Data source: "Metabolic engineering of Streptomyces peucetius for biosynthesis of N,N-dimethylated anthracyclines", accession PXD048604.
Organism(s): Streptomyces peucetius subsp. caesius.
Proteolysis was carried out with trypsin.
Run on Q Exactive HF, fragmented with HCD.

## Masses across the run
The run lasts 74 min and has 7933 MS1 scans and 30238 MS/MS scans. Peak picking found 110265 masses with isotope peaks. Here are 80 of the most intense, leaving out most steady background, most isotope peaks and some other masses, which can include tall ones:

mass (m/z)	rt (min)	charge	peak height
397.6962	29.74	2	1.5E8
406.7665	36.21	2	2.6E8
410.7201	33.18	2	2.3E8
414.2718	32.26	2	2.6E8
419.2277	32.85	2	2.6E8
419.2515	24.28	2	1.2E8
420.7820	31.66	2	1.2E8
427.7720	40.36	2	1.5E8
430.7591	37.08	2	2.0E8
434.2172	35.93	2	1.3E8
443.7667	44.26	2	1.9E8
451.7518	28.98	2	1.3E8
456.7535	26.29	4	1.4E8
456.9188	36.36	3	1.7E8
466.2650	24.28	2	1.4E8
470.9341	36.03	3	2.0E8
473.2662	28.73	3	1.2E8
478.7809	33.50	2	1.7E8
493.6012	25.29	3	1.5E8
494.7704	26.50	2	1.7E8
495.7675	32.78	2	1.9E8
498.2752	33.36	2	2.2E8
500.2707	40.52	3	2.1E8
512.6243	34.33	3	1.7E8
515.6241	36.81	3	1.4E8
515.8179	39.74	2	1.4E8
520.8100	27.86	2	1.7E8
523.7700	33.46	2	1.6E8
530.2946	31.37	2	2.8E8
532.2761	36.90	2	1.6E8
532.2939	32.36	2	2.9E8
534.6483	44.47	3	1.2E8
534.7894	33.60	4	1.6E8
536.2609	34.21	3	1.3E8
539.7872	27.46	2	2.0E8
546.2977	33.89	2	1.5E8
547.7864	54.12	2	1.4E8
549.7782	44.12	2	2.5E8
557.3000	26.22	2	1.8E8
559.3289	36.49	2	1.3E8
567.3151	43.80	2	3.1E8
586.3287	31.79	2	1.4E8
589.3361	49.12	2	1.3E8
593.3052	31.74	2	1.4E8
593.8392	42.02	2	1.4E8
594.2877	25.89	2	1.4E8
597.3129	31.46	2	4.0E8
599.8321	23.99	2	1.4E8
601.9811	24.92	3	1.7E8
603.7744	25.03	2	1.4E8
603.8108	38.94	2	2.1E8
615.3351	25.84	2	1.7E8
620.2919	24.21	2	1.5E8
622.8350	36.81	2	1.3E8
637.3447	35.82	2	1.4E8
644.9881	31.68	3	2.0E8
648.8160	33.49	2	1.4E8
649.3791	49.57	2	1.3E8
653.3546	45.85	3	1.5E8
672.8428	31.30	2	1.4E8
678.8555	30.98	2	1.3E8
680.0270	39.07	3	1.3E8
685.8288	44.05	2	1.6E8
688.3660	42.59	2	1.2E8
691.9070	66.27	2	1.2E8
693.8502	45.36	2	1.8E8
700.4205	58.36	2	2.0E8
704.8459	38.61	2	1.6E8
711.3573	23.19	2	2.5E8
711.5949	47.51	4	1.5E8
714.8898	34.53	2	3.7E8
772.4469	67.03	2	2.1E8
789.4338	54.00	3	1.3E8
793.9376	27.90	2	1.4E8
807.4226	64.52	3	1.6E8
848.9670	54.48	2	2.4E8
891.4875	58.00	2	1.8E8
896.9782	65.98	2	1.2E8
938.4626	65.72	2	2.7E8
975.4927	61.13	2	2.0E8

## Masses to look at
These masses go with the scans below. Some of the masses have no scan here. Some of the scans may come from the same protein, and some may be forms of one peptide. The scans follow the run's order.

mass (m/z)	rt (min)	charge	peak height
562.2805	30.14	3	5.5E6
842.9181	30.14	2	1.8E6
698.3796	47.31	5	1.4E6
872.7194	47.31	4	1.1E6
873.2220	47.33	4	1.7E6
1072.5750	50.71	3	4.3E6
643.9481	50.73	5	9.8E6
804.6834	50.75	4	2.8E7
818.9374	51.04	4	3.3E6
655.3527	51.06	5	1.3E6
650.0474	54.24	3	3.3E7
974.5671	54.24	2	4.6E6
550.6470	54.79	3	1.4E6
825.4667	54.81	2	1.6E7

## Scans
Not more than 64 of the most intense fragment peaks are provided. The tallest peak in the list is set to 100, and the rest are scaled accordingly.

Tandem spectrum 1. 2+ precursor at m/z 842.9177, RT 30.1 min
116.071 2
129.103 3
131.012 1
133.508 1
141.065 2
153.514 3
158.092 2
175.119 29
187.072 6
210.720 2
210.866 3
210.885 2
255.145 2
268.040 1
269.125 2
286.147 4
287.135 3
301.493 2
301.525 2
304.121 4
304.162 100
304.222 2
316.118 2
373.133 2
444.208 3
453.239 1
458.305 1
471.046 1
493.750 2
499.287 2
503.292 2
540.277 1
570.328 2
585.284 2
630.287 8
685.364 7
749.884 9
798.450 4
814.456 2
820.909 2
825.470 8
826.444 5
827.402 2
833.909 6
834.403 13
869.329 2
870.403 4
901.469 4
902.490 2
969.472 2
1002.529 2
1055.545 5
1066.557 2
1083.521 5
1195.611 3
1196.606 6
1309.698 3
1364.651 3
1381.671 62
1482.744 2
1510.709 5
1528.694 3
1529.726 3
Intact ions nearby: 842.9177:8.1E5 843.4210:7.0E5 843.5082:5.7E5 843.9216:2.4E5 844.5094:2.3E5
Sequence: GEEGVLNVTRPNDER
Confidence in the match: 99%
Protein: Large ribosomal subunit protein uL6 (rplF, A0ABY6IA43)
Peak annotations:
  175.119 y_1
  304.162 y_2
  630.287 y_5
  493.750 y_8²⁺
  685.364 y_12²⁺
  749.884 y_13²⁺
  187.072 b_2
  316.118 b_3
  373.133 b_4
  585.284 b_6
  1055.545 b_10
  1381.671 b_13
  1510.709 b_14
  158.092 y_1-NH3
  286.147 y_2-H2O
  287.135 y_2-NH3
  870.403 y_7-NH3
  969.472 y_8-NH3
  1083.521 y_9-NH3
  1195.611 y_10-H2O
  1196.606 y_10-NH3
  1364.651 b_13-NH3
  833.909 precursor-H2O²⁺
  834.403 precursor-NH3²⁺

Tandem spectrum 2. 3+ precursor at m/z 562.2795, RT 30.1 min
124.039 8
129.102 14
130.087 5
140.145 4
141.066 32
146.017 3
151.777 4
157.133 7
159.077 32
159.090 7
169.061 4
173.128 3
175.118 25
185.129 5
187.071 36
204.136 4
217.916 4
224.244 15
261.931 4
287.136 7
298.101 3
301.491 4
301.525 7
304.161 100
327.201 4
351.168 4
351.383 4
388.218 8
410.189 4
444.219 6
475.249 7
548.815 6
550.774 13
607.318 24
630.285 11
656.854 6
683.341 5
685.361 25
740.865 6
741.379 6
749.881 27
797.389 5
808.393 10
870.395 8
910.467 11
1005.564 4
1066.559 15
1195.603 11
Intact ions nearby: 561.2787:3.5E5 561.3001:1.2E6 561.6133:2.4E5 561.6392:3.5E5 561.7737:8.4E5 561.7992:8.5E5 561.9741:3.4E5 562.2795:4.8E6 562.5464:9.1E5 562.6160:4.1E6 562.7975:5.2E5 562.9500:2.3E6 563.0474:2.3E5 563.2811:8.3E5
Same neutral mass as scan 1, in a different charge state and at about the same time. The peaks in common include that scan's b_2, y_1, y_2, y_5, y_12²⁺ and y_13²⁺.
Sequence: GEEGVLNVTRPNDER
Confidence in the match: 99%
Protein: Large ribosomal subunit protein uL6 (rplF, A0ABY6IA43)
Peak annotations:
  175.118 y_1
  304.161 y_2
  630.285 y_5
  444.219 y_7²⁺
  550.774 y_9²⁺
  607.318 y_10²⁺
  656.854 y_11²⁺
  685.361 y_12²⁺
  749.881 y_13²⁺
  187.071 b_2
  287.136 y_2-NH3
  169.061 b_2-H2O
  298.101 b_3-H2O
  159.077 a_2
  327.201 int VLN

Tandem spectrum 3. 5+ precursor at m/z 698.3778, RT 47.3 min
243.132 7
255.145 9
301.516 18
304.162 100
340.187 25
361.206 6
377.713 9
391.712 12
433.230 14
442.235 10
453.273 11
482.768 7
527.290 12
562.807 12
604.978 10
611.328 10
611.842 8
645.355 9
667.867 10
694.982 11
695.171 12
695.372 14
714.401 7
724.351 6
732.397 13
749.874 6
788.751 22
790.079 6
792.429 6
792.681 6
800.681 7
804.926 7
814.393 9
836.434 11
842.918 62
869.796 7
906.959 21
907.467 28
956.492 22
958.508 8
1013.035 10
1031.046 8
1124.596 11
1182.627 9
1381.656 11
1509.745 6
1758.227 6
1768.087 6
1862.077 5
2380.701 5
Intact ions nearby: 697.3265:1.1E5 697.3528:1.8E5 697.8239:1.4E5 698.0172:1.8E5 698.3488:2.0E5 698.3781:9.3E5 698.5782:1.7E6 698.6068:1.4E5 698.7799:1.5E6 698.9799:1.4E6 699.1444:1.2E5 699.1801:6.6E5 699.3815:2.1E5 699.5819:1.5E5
Sequence: GSKGTLTHTVAAPIEIVKGEEGVLNVTRPNDER
Confidence in the match: 90%
Protein: Large ribosomal subunit protein uL6 (rplF, A0ABY6IA43)
Peak annotations:
  304.162 y_2
  749.874 y_13²⁺
  814.393 y_14²⁺
  842.918 y_15²⁺
  906.959 y_16²⁺
  604.978 y_16³⁺
  956.492 y_17²⁺
  1013.035 y_18²⁺
  1182.627 y_21²⁺
  788.751 y_21³⁺
  645.355 b_7
  391.712 b_8²⁺
  442.235 b_9²⁺
  527.290 b_11²⁺
  1124.596 b_12
  562.807 b_12²⁺
  611.328 b_13²⁺
  667.867 b_14²⁺
  732.397 b_15²⁺
  255.145 b_3-H2O
  433.230 b_9-H2O²⁺
  482.768 b_10-H2O²⁺
  694.982 precursor-NH3⁵⁺
  243.132 int IE
  340.187 int PIE
  453.273 int PIEI
  907.467 y_16²⁺+i

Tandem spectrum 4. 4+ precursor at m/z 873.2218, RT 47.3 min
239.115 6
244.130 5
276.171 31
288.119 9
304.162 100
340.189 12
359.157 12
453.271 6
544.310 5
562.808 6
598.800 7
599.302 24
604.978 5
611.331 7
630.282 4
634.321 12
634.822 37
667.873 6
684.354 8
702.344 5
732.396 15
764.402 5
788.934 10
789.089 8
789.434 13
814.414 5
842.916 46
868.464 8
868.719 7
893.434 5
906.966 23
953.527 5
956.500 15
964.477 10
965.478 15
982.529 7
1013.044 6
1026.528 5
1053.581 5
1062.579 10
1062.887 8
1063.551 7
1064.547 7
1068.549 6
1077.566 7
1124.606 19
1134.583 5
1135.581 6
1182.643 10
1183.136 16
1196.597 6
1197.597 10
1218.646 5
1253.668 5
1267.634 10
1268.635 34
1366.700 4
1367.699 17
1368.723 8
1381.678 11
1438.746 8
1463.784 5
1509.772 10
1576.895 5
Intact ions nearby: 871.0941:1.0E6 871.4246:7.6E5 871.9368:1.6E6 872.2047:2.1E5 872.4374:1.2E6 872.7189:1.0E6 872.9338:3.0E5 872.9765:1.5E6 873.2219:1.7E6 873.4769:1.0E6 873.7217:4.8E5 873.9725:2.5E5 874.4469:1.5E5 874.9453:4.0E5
Sequence: GSKGTLTHTVAAPIEIVKGEEGVLNVTRPNDER picked at isotope +2
Confidence in the match: 90%
Protein: Large ribosomal subunit protein uL6 (rplF, A0ABY6IA43)
Peak annotations:
  304.162 y_2
  630.282 y_5
  814.414 y_14²⁺
  842.916 y_15²⁺
  906.966 y_16²⁺
  604.978 y_16³⁺
  956.500 y_17²⁺
  1013.044 y_18²⁺
  1077.566 y_19²⁺
  1182.643 y_21²⁺
  1253.668 y_23²⁺
  544.310 b_6
  982.529 b_10
  1053.581 b_11
  1124.606 b_12
  562.808 b_12²⁺
  611.331 b_13²⁺
  667.873 b_14²⁺
  1463.784 b_15
  732.396 b_15²⁺
  1576.895 b_16
  788.934 b_16²⁺
  953.527 b_28³⁺
  1196.597 y_10-NH3
  598.800 y_10-NH3²⁺
  1068.549 y_19-H2O²⁺
  764.402 b_8-H2O
  868.464 precursor-NH3⁴⁺
  239.115 int TH
  340.189 int PIE
  453.271 int PIEI
  599.302 y_10-NH3²⁺+i
  789.434 b_16²⁺+i
  868.719 precursor-NH3⁴⁺+i
  1183.136 y_21²⁺+i
  1197.597 y_10-NH3+i

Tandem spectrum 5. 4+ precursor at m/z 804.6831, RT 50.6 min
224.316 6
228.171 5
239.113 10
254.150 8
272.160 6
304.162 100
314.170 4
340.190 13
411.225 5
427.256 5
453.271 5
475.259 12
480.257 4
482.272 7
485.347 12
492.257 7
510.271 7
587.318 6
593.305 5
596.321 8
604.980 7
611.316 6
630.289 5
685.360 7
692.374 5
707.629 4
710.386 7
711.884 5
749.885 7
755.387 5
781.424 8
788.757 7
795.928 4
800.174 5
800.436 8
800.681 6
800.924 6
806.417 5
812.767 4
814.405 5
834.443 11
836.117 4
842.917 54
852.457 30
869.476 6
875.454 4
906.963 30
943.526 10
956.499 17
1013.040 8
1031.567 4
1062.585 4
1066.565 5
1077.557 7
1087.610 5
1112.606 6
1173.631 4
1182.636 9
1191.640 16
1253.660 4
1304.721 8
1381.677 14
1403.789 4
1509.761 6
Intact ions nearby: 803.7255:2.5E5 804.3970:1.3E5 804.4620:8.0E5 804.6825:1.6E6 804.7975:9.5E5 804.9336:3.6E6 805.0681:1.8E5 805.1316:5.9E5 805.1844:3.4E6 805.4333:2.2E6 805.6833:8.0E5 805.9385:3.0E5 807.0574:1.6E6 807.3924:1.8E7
Relative to scan 3, the neutral mass is about 272.15 Da lighter. Shared peaks include that scan's y_14²⁺, y_15²⁺, y_16²⁺, y_16³⁺, y_17²⁺, y_18²⁺, y_21²⁺ and y_21³⁺. Moved by the same mass, divided by the ion's charge: scan 3's b_12 to 852.457 (b_9 here), b_13²⁺ to 475.259 (b_10²⁺ here), b_15²⁺ to 596.321 (b_12²⁺ here).
Sequence: GTLTHTVAAPIEIVKGEEGVLNVTRPNDER
Confidence in the match: 99%
Protein: Large ribosomal subunit protein uL6 (rplF, A0ABY6IA43)
Peak annotations:
  304.162 y_2
  630.289 y_5
  685.360 y_12²⁺
  749.885 y_13²⁺
  814.405 y_14²⁺
  842.917 y_15²⁺
  906.963 y_16²⁺
  604.980 y_16³⁺
  956.499 y_17²⁺
  1013.040 y_18²⁺
  1077.557 y_19²⁺
  1182.636 y_21²⁺
  788.757 y_21³⁺
  1253.660 y_23²⁺
  836.117 y_23³⁺
  272.160 b_3
  510.271 b_5
  611.316 b_6
  710.386 b_7
  781.424 b_8
  852.457 b_9
  475.259 b_10²⁺
  1062.585 b_11
  1191.640 b_12
  596.321 b_12²⁺
  1304.721 b_13
  1403.789 b_14
  254.150 b_3-H2O
  492.257 b_5-H2O
  593.305 b_6-H2O
  692.374 b_7-H2O
  834.443 b_9-H2O
  1173.631 b_12-H2O
  587.318 b_12-H2O²⁺
  482.272 a_5
  800.174 precursor-H2O⁴⁺
  228.171 int VK
  239.113 int TH
  411.225 int APIE
  453.271 int PIEI
Probably mixed in: IVVDVPVHDIIVGNGDGQVPLKK, 3+, precursor 804.46. Ions: b_4 427.256, y_4 485.347, b_10 1087.610, y_11 1112.606

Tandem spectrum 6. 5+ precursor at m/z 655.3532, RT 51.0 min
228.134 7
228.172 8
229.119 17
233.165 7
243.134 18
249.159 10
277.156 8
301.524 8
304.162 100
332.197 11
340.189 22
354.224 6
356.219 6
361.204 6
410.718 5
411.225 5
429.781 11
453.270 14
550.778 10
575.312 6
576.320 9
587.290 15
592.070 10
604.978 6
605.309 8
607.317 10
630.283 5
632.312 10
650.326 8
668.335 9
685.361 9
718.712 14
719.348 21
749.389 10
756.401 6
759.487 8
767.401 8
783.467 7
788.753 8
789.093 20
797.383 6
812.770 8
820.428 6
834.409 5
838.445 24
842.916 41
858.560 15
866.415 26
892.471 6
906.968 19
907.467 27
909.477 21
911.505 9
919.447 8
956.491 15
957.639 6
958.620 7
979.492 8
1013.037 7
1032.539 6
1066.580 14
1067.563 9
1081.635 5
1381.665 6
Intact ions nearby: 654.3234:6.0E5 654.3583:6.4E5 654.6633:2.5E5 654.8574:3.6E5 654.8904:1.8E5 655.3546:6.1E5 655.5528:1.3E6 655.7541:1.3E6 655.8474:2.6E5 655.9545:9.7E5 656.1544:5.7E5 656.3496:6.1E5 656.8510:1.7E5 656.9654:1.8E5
Compared with scan 5, the neutral mass is about 57.03 Da heavier. Shared peaks include scan 5's y_5, y_12²⁺, y_15²⁺, y_16²⁺, y_16³⁺, y_17²⁺, y_18²⁺ and y_21³⁺. Shifted by that mass: scan 5's b_6 to 668.335, b_7 to 767.401, b_8 to 838.445, b_9 to 909.477.
Sequence: [Carbamidomethyl]-GTLTHTVAAPIEIVKGEEGVLNVTRPNDER
Confidence in the match: 50%
Lower-ranked matches: GTLTH[Carbamidomethyl]TVAAPIEIVKGEEGVLNVTRPNDER [15%]
Too few site-determining ions to place the modification firmly.
Protein: Large ribosomal subunit protein uL6 (rplF, A0ABY6IA43), if the peptide is right
Peak annotations for the first candidate:
  304.162 y_2
  630.283 y_5
  550.778 y_9²⁺
  607.317 y_10²⁺
  685.361 y_12²⁺
  842.916 y_15²⁺
  906.968 y_16²⁺
  604.978 y_16³⁺
  956.491 y_17²⁺
  1013.037 y_18²⁺
  718.712 y_19³⁺
  756.401 y_20³⁺
  788.753 y_21³⁺
  668.335 b_6
  767.401 b_7
  838.445 b_8
  909.477 b_9
  834.409 y_15-NH3²⁺
  650.326 b_6-H2O
  749.389 b_7-H2O
  820.428 b_8-H2O
  410.718 b_8-H2O²⁺
  228.134 int LN
  228.172 int VK
  243.134 int IE
  340.189 int PIE
  356.219 int IEI
  411.225 int APIE
  453.270 int PIEI
  605.309 y_16³⁺+i
  789.093 y_21³⁺+i
  907.467 y_16²⁺+i

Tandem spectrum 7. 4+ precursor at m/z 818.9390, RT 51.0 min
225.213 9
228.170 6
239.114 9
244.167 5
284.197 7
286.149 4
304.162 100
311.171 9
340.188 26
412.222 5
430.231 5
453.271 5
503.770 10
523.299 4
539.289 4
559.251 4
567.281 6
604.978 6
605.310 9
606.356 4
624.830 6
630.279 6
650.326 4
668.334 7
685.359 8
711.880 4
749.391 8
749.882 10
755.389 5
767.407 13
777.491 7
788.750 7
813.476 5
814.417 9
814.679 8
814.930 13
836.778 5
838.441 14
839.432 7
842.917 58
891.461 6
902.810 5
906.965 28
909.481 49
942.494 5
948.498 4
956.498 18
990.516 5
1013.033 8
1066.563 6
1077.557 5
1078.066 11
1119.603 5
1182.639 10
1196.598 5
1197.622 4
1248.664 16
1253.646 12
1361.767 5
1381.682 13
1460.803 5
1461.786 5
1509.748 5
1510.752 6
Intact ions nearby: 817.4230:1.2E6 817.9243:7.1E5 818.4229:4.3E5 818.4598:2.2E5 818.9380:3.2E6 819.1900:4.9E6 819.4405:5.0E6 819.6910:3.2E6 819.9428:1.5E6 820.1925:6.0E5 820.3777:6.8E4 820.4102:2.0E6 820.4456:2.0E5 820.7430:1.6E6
Sequence: [Carbamidomethyl]-GTLTHTVAAPIEIVKGEEGVLNVTRPNDER
Confidence in the match: 45%
Lower-ranked matches: GTLTH[Carbamidomethyl]TVAAPIEIVKGEEGVLNVTRPNDER [10%]
Too few site-determining ions to place the modification firmly.
Protein: Large ribosomal subunit protein uL6 (rplF, A0ABY6IA43), if the peptide is right
Peak annotations for the first candidate:
  304.162 y_2
  630.279 y_5
  685.359 y_12²⁺
  749.882 y_13²⁺
  814.417 y_14²⁺
  842.917 y_15²⁺
  906.965 y_16²⁺
  604.978 y_16³⁺
  956.498 y_17²⁺
  1013.033 y_18²⁺
  1077.557 y_19²⁺
  1182.639 y_21²⁺
  788.750 y_21³⁺
  1253.646 y_23²⁺
  902.810 y_25³⁺
  948.498 y_26³⁺
  430.231 b_4
  567.281 b_5
  668.334 b_6
  767.407 b_7
  838.441 b_8
  909.481 b_9
  503.770 b_10²⁺
  1119.603 b_11
  1248.664 b_12
  624.830 b_12²⁺
  1361.767 b_13
  1460.803 b_14
  990.516 b_28³⁺
  286.149 y_2-H2O
  1196.598 y_10-NH3
  311.171 b_3-H2O
  412.222 b_4-H2O
  650.326 b_6-H2O
  749.391 b_7-H2O
  891.461 b_9-H2O
  539.289 a_5
  814.679 precursor-NH3⁴⁺
  228.170 int VK
  239.114 int TH
  340.188 int PIE
  453.271 int PIEI
  605.310 y_16³⁺+i
  814.930 precursor-NH3⁴⁺+i
  1078.066 y_19²⁺+i

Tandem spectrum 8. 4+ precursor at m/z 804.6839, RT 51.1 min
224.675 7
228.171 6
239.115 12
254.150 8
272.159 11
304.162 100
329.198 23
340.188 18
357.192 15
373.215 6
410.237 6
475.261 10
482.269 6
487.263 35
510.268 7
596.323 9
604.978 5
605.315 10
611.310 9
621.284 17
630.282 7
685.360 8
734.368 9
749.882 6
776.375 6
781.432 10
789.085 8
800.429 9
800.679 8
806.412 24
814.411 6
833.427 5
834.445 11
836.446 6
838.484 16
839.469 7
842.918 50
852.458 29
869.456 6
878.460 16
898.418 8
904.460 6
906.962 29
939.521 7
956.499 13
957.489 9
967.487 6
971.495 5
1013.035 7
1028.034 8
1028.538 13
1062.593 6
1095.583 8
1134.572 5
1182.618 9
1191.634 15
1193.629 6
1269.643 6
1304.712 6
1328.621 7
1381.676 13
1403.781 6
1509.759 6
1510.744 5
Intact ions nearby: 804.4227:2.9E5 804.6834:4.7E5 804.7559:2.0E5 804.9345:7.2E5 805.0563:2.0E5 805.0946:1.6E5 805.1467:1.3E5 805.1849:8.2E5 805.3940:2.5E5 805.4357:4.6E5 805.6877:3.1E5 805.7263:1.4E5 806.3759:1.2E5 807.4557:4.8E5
The same precursor as scan 5. Shared peaks include that scan's y_13²⁺, y_14²⁺, y_15²⁺, y_16²⁺, y_16³⁺, y_17²⁺, y_18²⁺ and y_21²⁺.
Sequence: GTLTHTVAAPIEIVKGEEGVLNVTRPNDER
Confidence in the match: 99%
Protein: Large ribosomal subunit protein uL6 (rplF, A0ABY6IA43)
Peak annotations:
  304.162 y_2
  630.282 y_5
  685.360 y_12²⁺
  749.882 y_13²⁺
  814.411 y_14²⁺
  842.918 y_15²⁺
  906.962 y_16²⁺
  604.978 y_16³⁺
  956.499 y_17²⁺
  1013.035 y_18²⁺
  1182.618 y_21²⁺
  272.159 b_3
  373.215 b_4
  510.268 b_5
  611.310 b_6
  781.432 b_8
  852.458 b_9
  475.261 b_10²⁺
  1062.593 b_11
  1191.634 b_12
  596.323 b_12²⁺
  1304.712 b_13
  1403.781 b_14
  254.150 b_3-H2O
  834.445 b_9-H2O
  482.269 a_5
  800.429 precursor-NH3⁴⁺
  228.171 int VK
  239.115 int TH
  340.188 int PIE
  605.315 y_16³⁺+i
  800.679 precursor-NH3⁴⁺+i

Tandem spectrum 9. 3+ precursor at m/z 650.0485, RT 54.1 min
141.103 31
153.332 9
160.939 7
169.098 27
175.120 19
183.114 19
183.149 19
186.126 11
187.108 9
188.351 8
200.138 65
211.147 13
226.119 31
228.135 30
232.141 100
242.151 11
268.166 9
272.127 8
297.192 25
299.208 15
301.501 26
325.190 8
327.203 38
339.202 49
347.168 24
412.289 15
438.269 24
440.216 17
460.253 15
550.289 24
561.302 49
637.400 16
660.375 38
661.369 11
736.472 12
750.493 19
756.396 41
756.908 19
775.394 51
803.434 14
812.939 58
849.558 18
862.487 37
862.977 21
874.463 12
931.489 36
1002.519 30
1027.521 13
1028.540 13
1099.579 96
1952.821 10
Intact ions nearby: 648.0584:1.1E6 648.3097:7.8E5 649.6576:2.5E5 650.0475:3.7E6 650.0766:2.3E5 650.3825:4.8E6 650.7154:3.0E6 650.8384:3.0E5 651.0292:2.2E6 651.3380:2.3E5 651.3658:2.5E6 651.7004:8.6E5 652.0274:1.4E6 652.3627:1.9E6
Sequence: IGKLPIQVPAGVDVTIDGR
Confidence in the match: 99%
Protein: Large ribosomal subunit protein uL6 (rplF, A0ABY6IA43)
Peak annotations:
  175.120 y_1
  232.141 y_2
  347.168 y_3
  460.253 y_4
  561.302 y_5
  660.375 y_6
  775.394 y_7
  874.463 y_8
  931.489 y_9
  1002.519 y_10
  1099.579 y_11
  550.289 y_11²⁺
  299.208 b_3
  412.289 b_4
  750.493 b_7
  849.558 b_8
  141.103 b_3-H2O²⁺
  169.098 int PA
  183.149 int LP-CO
  186.126 int GK
  200.138 int QV-CO
  211.147 int LP
  226.119 int PAG
  228.135 int QV
  242.151 int IQ
  268.166 int VPA
  272.127 int GVD
  325.190 int QVP
  339.202 int PIQ
  438.269 int PIQV
  440.216 int PAGVD

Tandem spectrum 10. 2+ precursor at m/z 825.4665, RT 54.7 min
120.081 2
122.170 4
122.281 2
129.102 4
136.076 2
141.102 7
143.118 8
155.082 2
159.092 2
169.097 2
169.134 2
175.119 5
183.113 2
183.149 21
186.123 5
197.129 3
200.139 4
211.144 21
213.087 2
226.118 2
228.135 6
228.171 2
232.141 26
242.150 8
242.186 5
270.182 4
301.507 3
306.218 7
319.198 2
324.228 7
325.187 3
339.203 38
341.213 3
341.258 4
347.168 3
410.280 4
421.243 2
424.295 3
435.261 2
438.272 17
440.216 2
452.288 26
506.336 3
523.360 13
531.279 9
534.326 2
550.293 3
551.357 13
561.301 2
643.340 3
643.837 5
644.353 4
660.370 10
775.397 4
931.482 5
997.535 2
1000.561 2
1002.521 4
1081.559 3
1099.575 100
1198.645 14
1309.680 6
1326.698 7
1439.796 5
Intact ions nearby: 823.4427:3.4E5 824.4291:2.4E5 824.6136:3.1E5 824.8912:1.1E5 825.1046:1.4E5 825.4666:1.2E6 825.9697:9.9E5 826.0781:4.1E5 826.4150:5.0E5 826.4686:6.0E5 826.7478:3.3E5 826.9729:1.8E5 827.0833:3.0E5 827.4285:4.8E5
Relative to scan 9, this peptide measures about 298.21 Da lighter. The peaks in common include scan 9's y_3, y_5, y_6, y_7, y_9, y_10, y_11 and y_11²⁺. Shifted by that mass: scan 9's b_7 to 452.288 (b_4 here), b_8 to 551.357 (b_5 here).
Sequence: LPIQVPAGVDVTIDGR
Confidence in the match: 99%
Protein: Large ribosomal subunit protein uL6 (rplF, A0ABY6IA43)
Peak annotations:
  175.119 y_1
  232.141 y_2
  347.168 y_3
  561.301 y_5
  660.370 y_6
  775.397 y_7
  931.482 y_9
  1002.521 y_10
  1099.575 y_11
  550.293 y_11²⁺
  1198.645 y_12
  1326.698 y_13
  1439.796 y_14
  211.144 b_2
  324.228 b_3
  452.288 b_4
  551.357 b_5
  643.340 y_6-NH3
  1081.559 y_11-H2O
  1309.680 y_13-NH3
  306.218 b_3-H2O
  435.261 b_4-NH3
  534.326 b_5-NH3
  183.149 a_2
  424.295 a_4
  523.360 a_5
  141.102 int PA-CO
  169.097 int PA
  169.134 int VP-CO
  197.129 int VP
  200.139 int QV-CO
  226.118 int PAG
  228.135 int QV
  242.150 int IQ
  325.187 int QVP
  339.203 int PIQ
  438.272 int PIQV
  440.216 int PAGVD

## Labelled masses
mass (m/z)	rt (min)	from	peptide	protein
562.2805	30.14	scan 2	GEEGVLNVTRPNDER	rplF
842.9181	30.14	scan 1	GEEGVLNVTRPNDER	rplF
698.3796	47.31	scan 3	GSKGTLTHTVAAPIEIVKGEEGVLNVTRPNDER	rplF
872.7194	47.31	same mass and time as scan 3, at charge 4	GSKGTLTHTVAAPIEIVKGEEGVLNVTRPNDER	rplF
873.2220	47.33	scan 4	GSKGTLTHTVAAPIEIVKGEEGVLNVTRPNDER picked at isotope +2	rplF
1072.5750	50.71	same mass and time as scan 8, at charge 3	GTLTHTVAAPIEIVKGEEGVLNVTRPNDER	rplF
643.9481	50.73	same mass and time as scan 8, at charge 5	GTLTHTVAAPIEIVKGEEGVLNVTRPNDER	rplF
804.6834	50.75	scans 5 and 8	GTLTHTVAAPIEIVKGEEGVLNVTRPNDER	rplF
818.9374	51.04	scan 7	[Carbamidomethyl]-GTLTHTVAAPIEIVKGEEGVLNVTRPNDER (only a guess)	rplF, if the peptide is right
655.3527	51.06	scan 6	[Carbamidomethyl]-GTLTHTVAAPIEIVKGEEGVLNVTRPNDER (uncertain)	rplF, if the peptide is right
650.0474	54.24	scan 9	IGKLPIQVPAGVDVTIDGR	rplF
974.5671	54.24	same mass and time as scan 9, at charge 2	IGKLPIQVPAGVDVTIDGR	rplF
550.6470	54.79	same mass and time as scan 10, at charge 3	LPIQVPAGVDVTIDGR	rplF
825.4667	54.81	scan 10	LPIQVPAGVDVTIDGR	rplF

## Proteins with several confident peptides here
- Scans 1, 2, 3, 4, 5, 8, 9 and 10: 5 peptides of Large ribosomal subunit protein uL6 (rplF, A0ABY6IA43). These scans cover residues 4-22 and 28-60 of its 179 residues. Scans 6 and 7 may belong here too.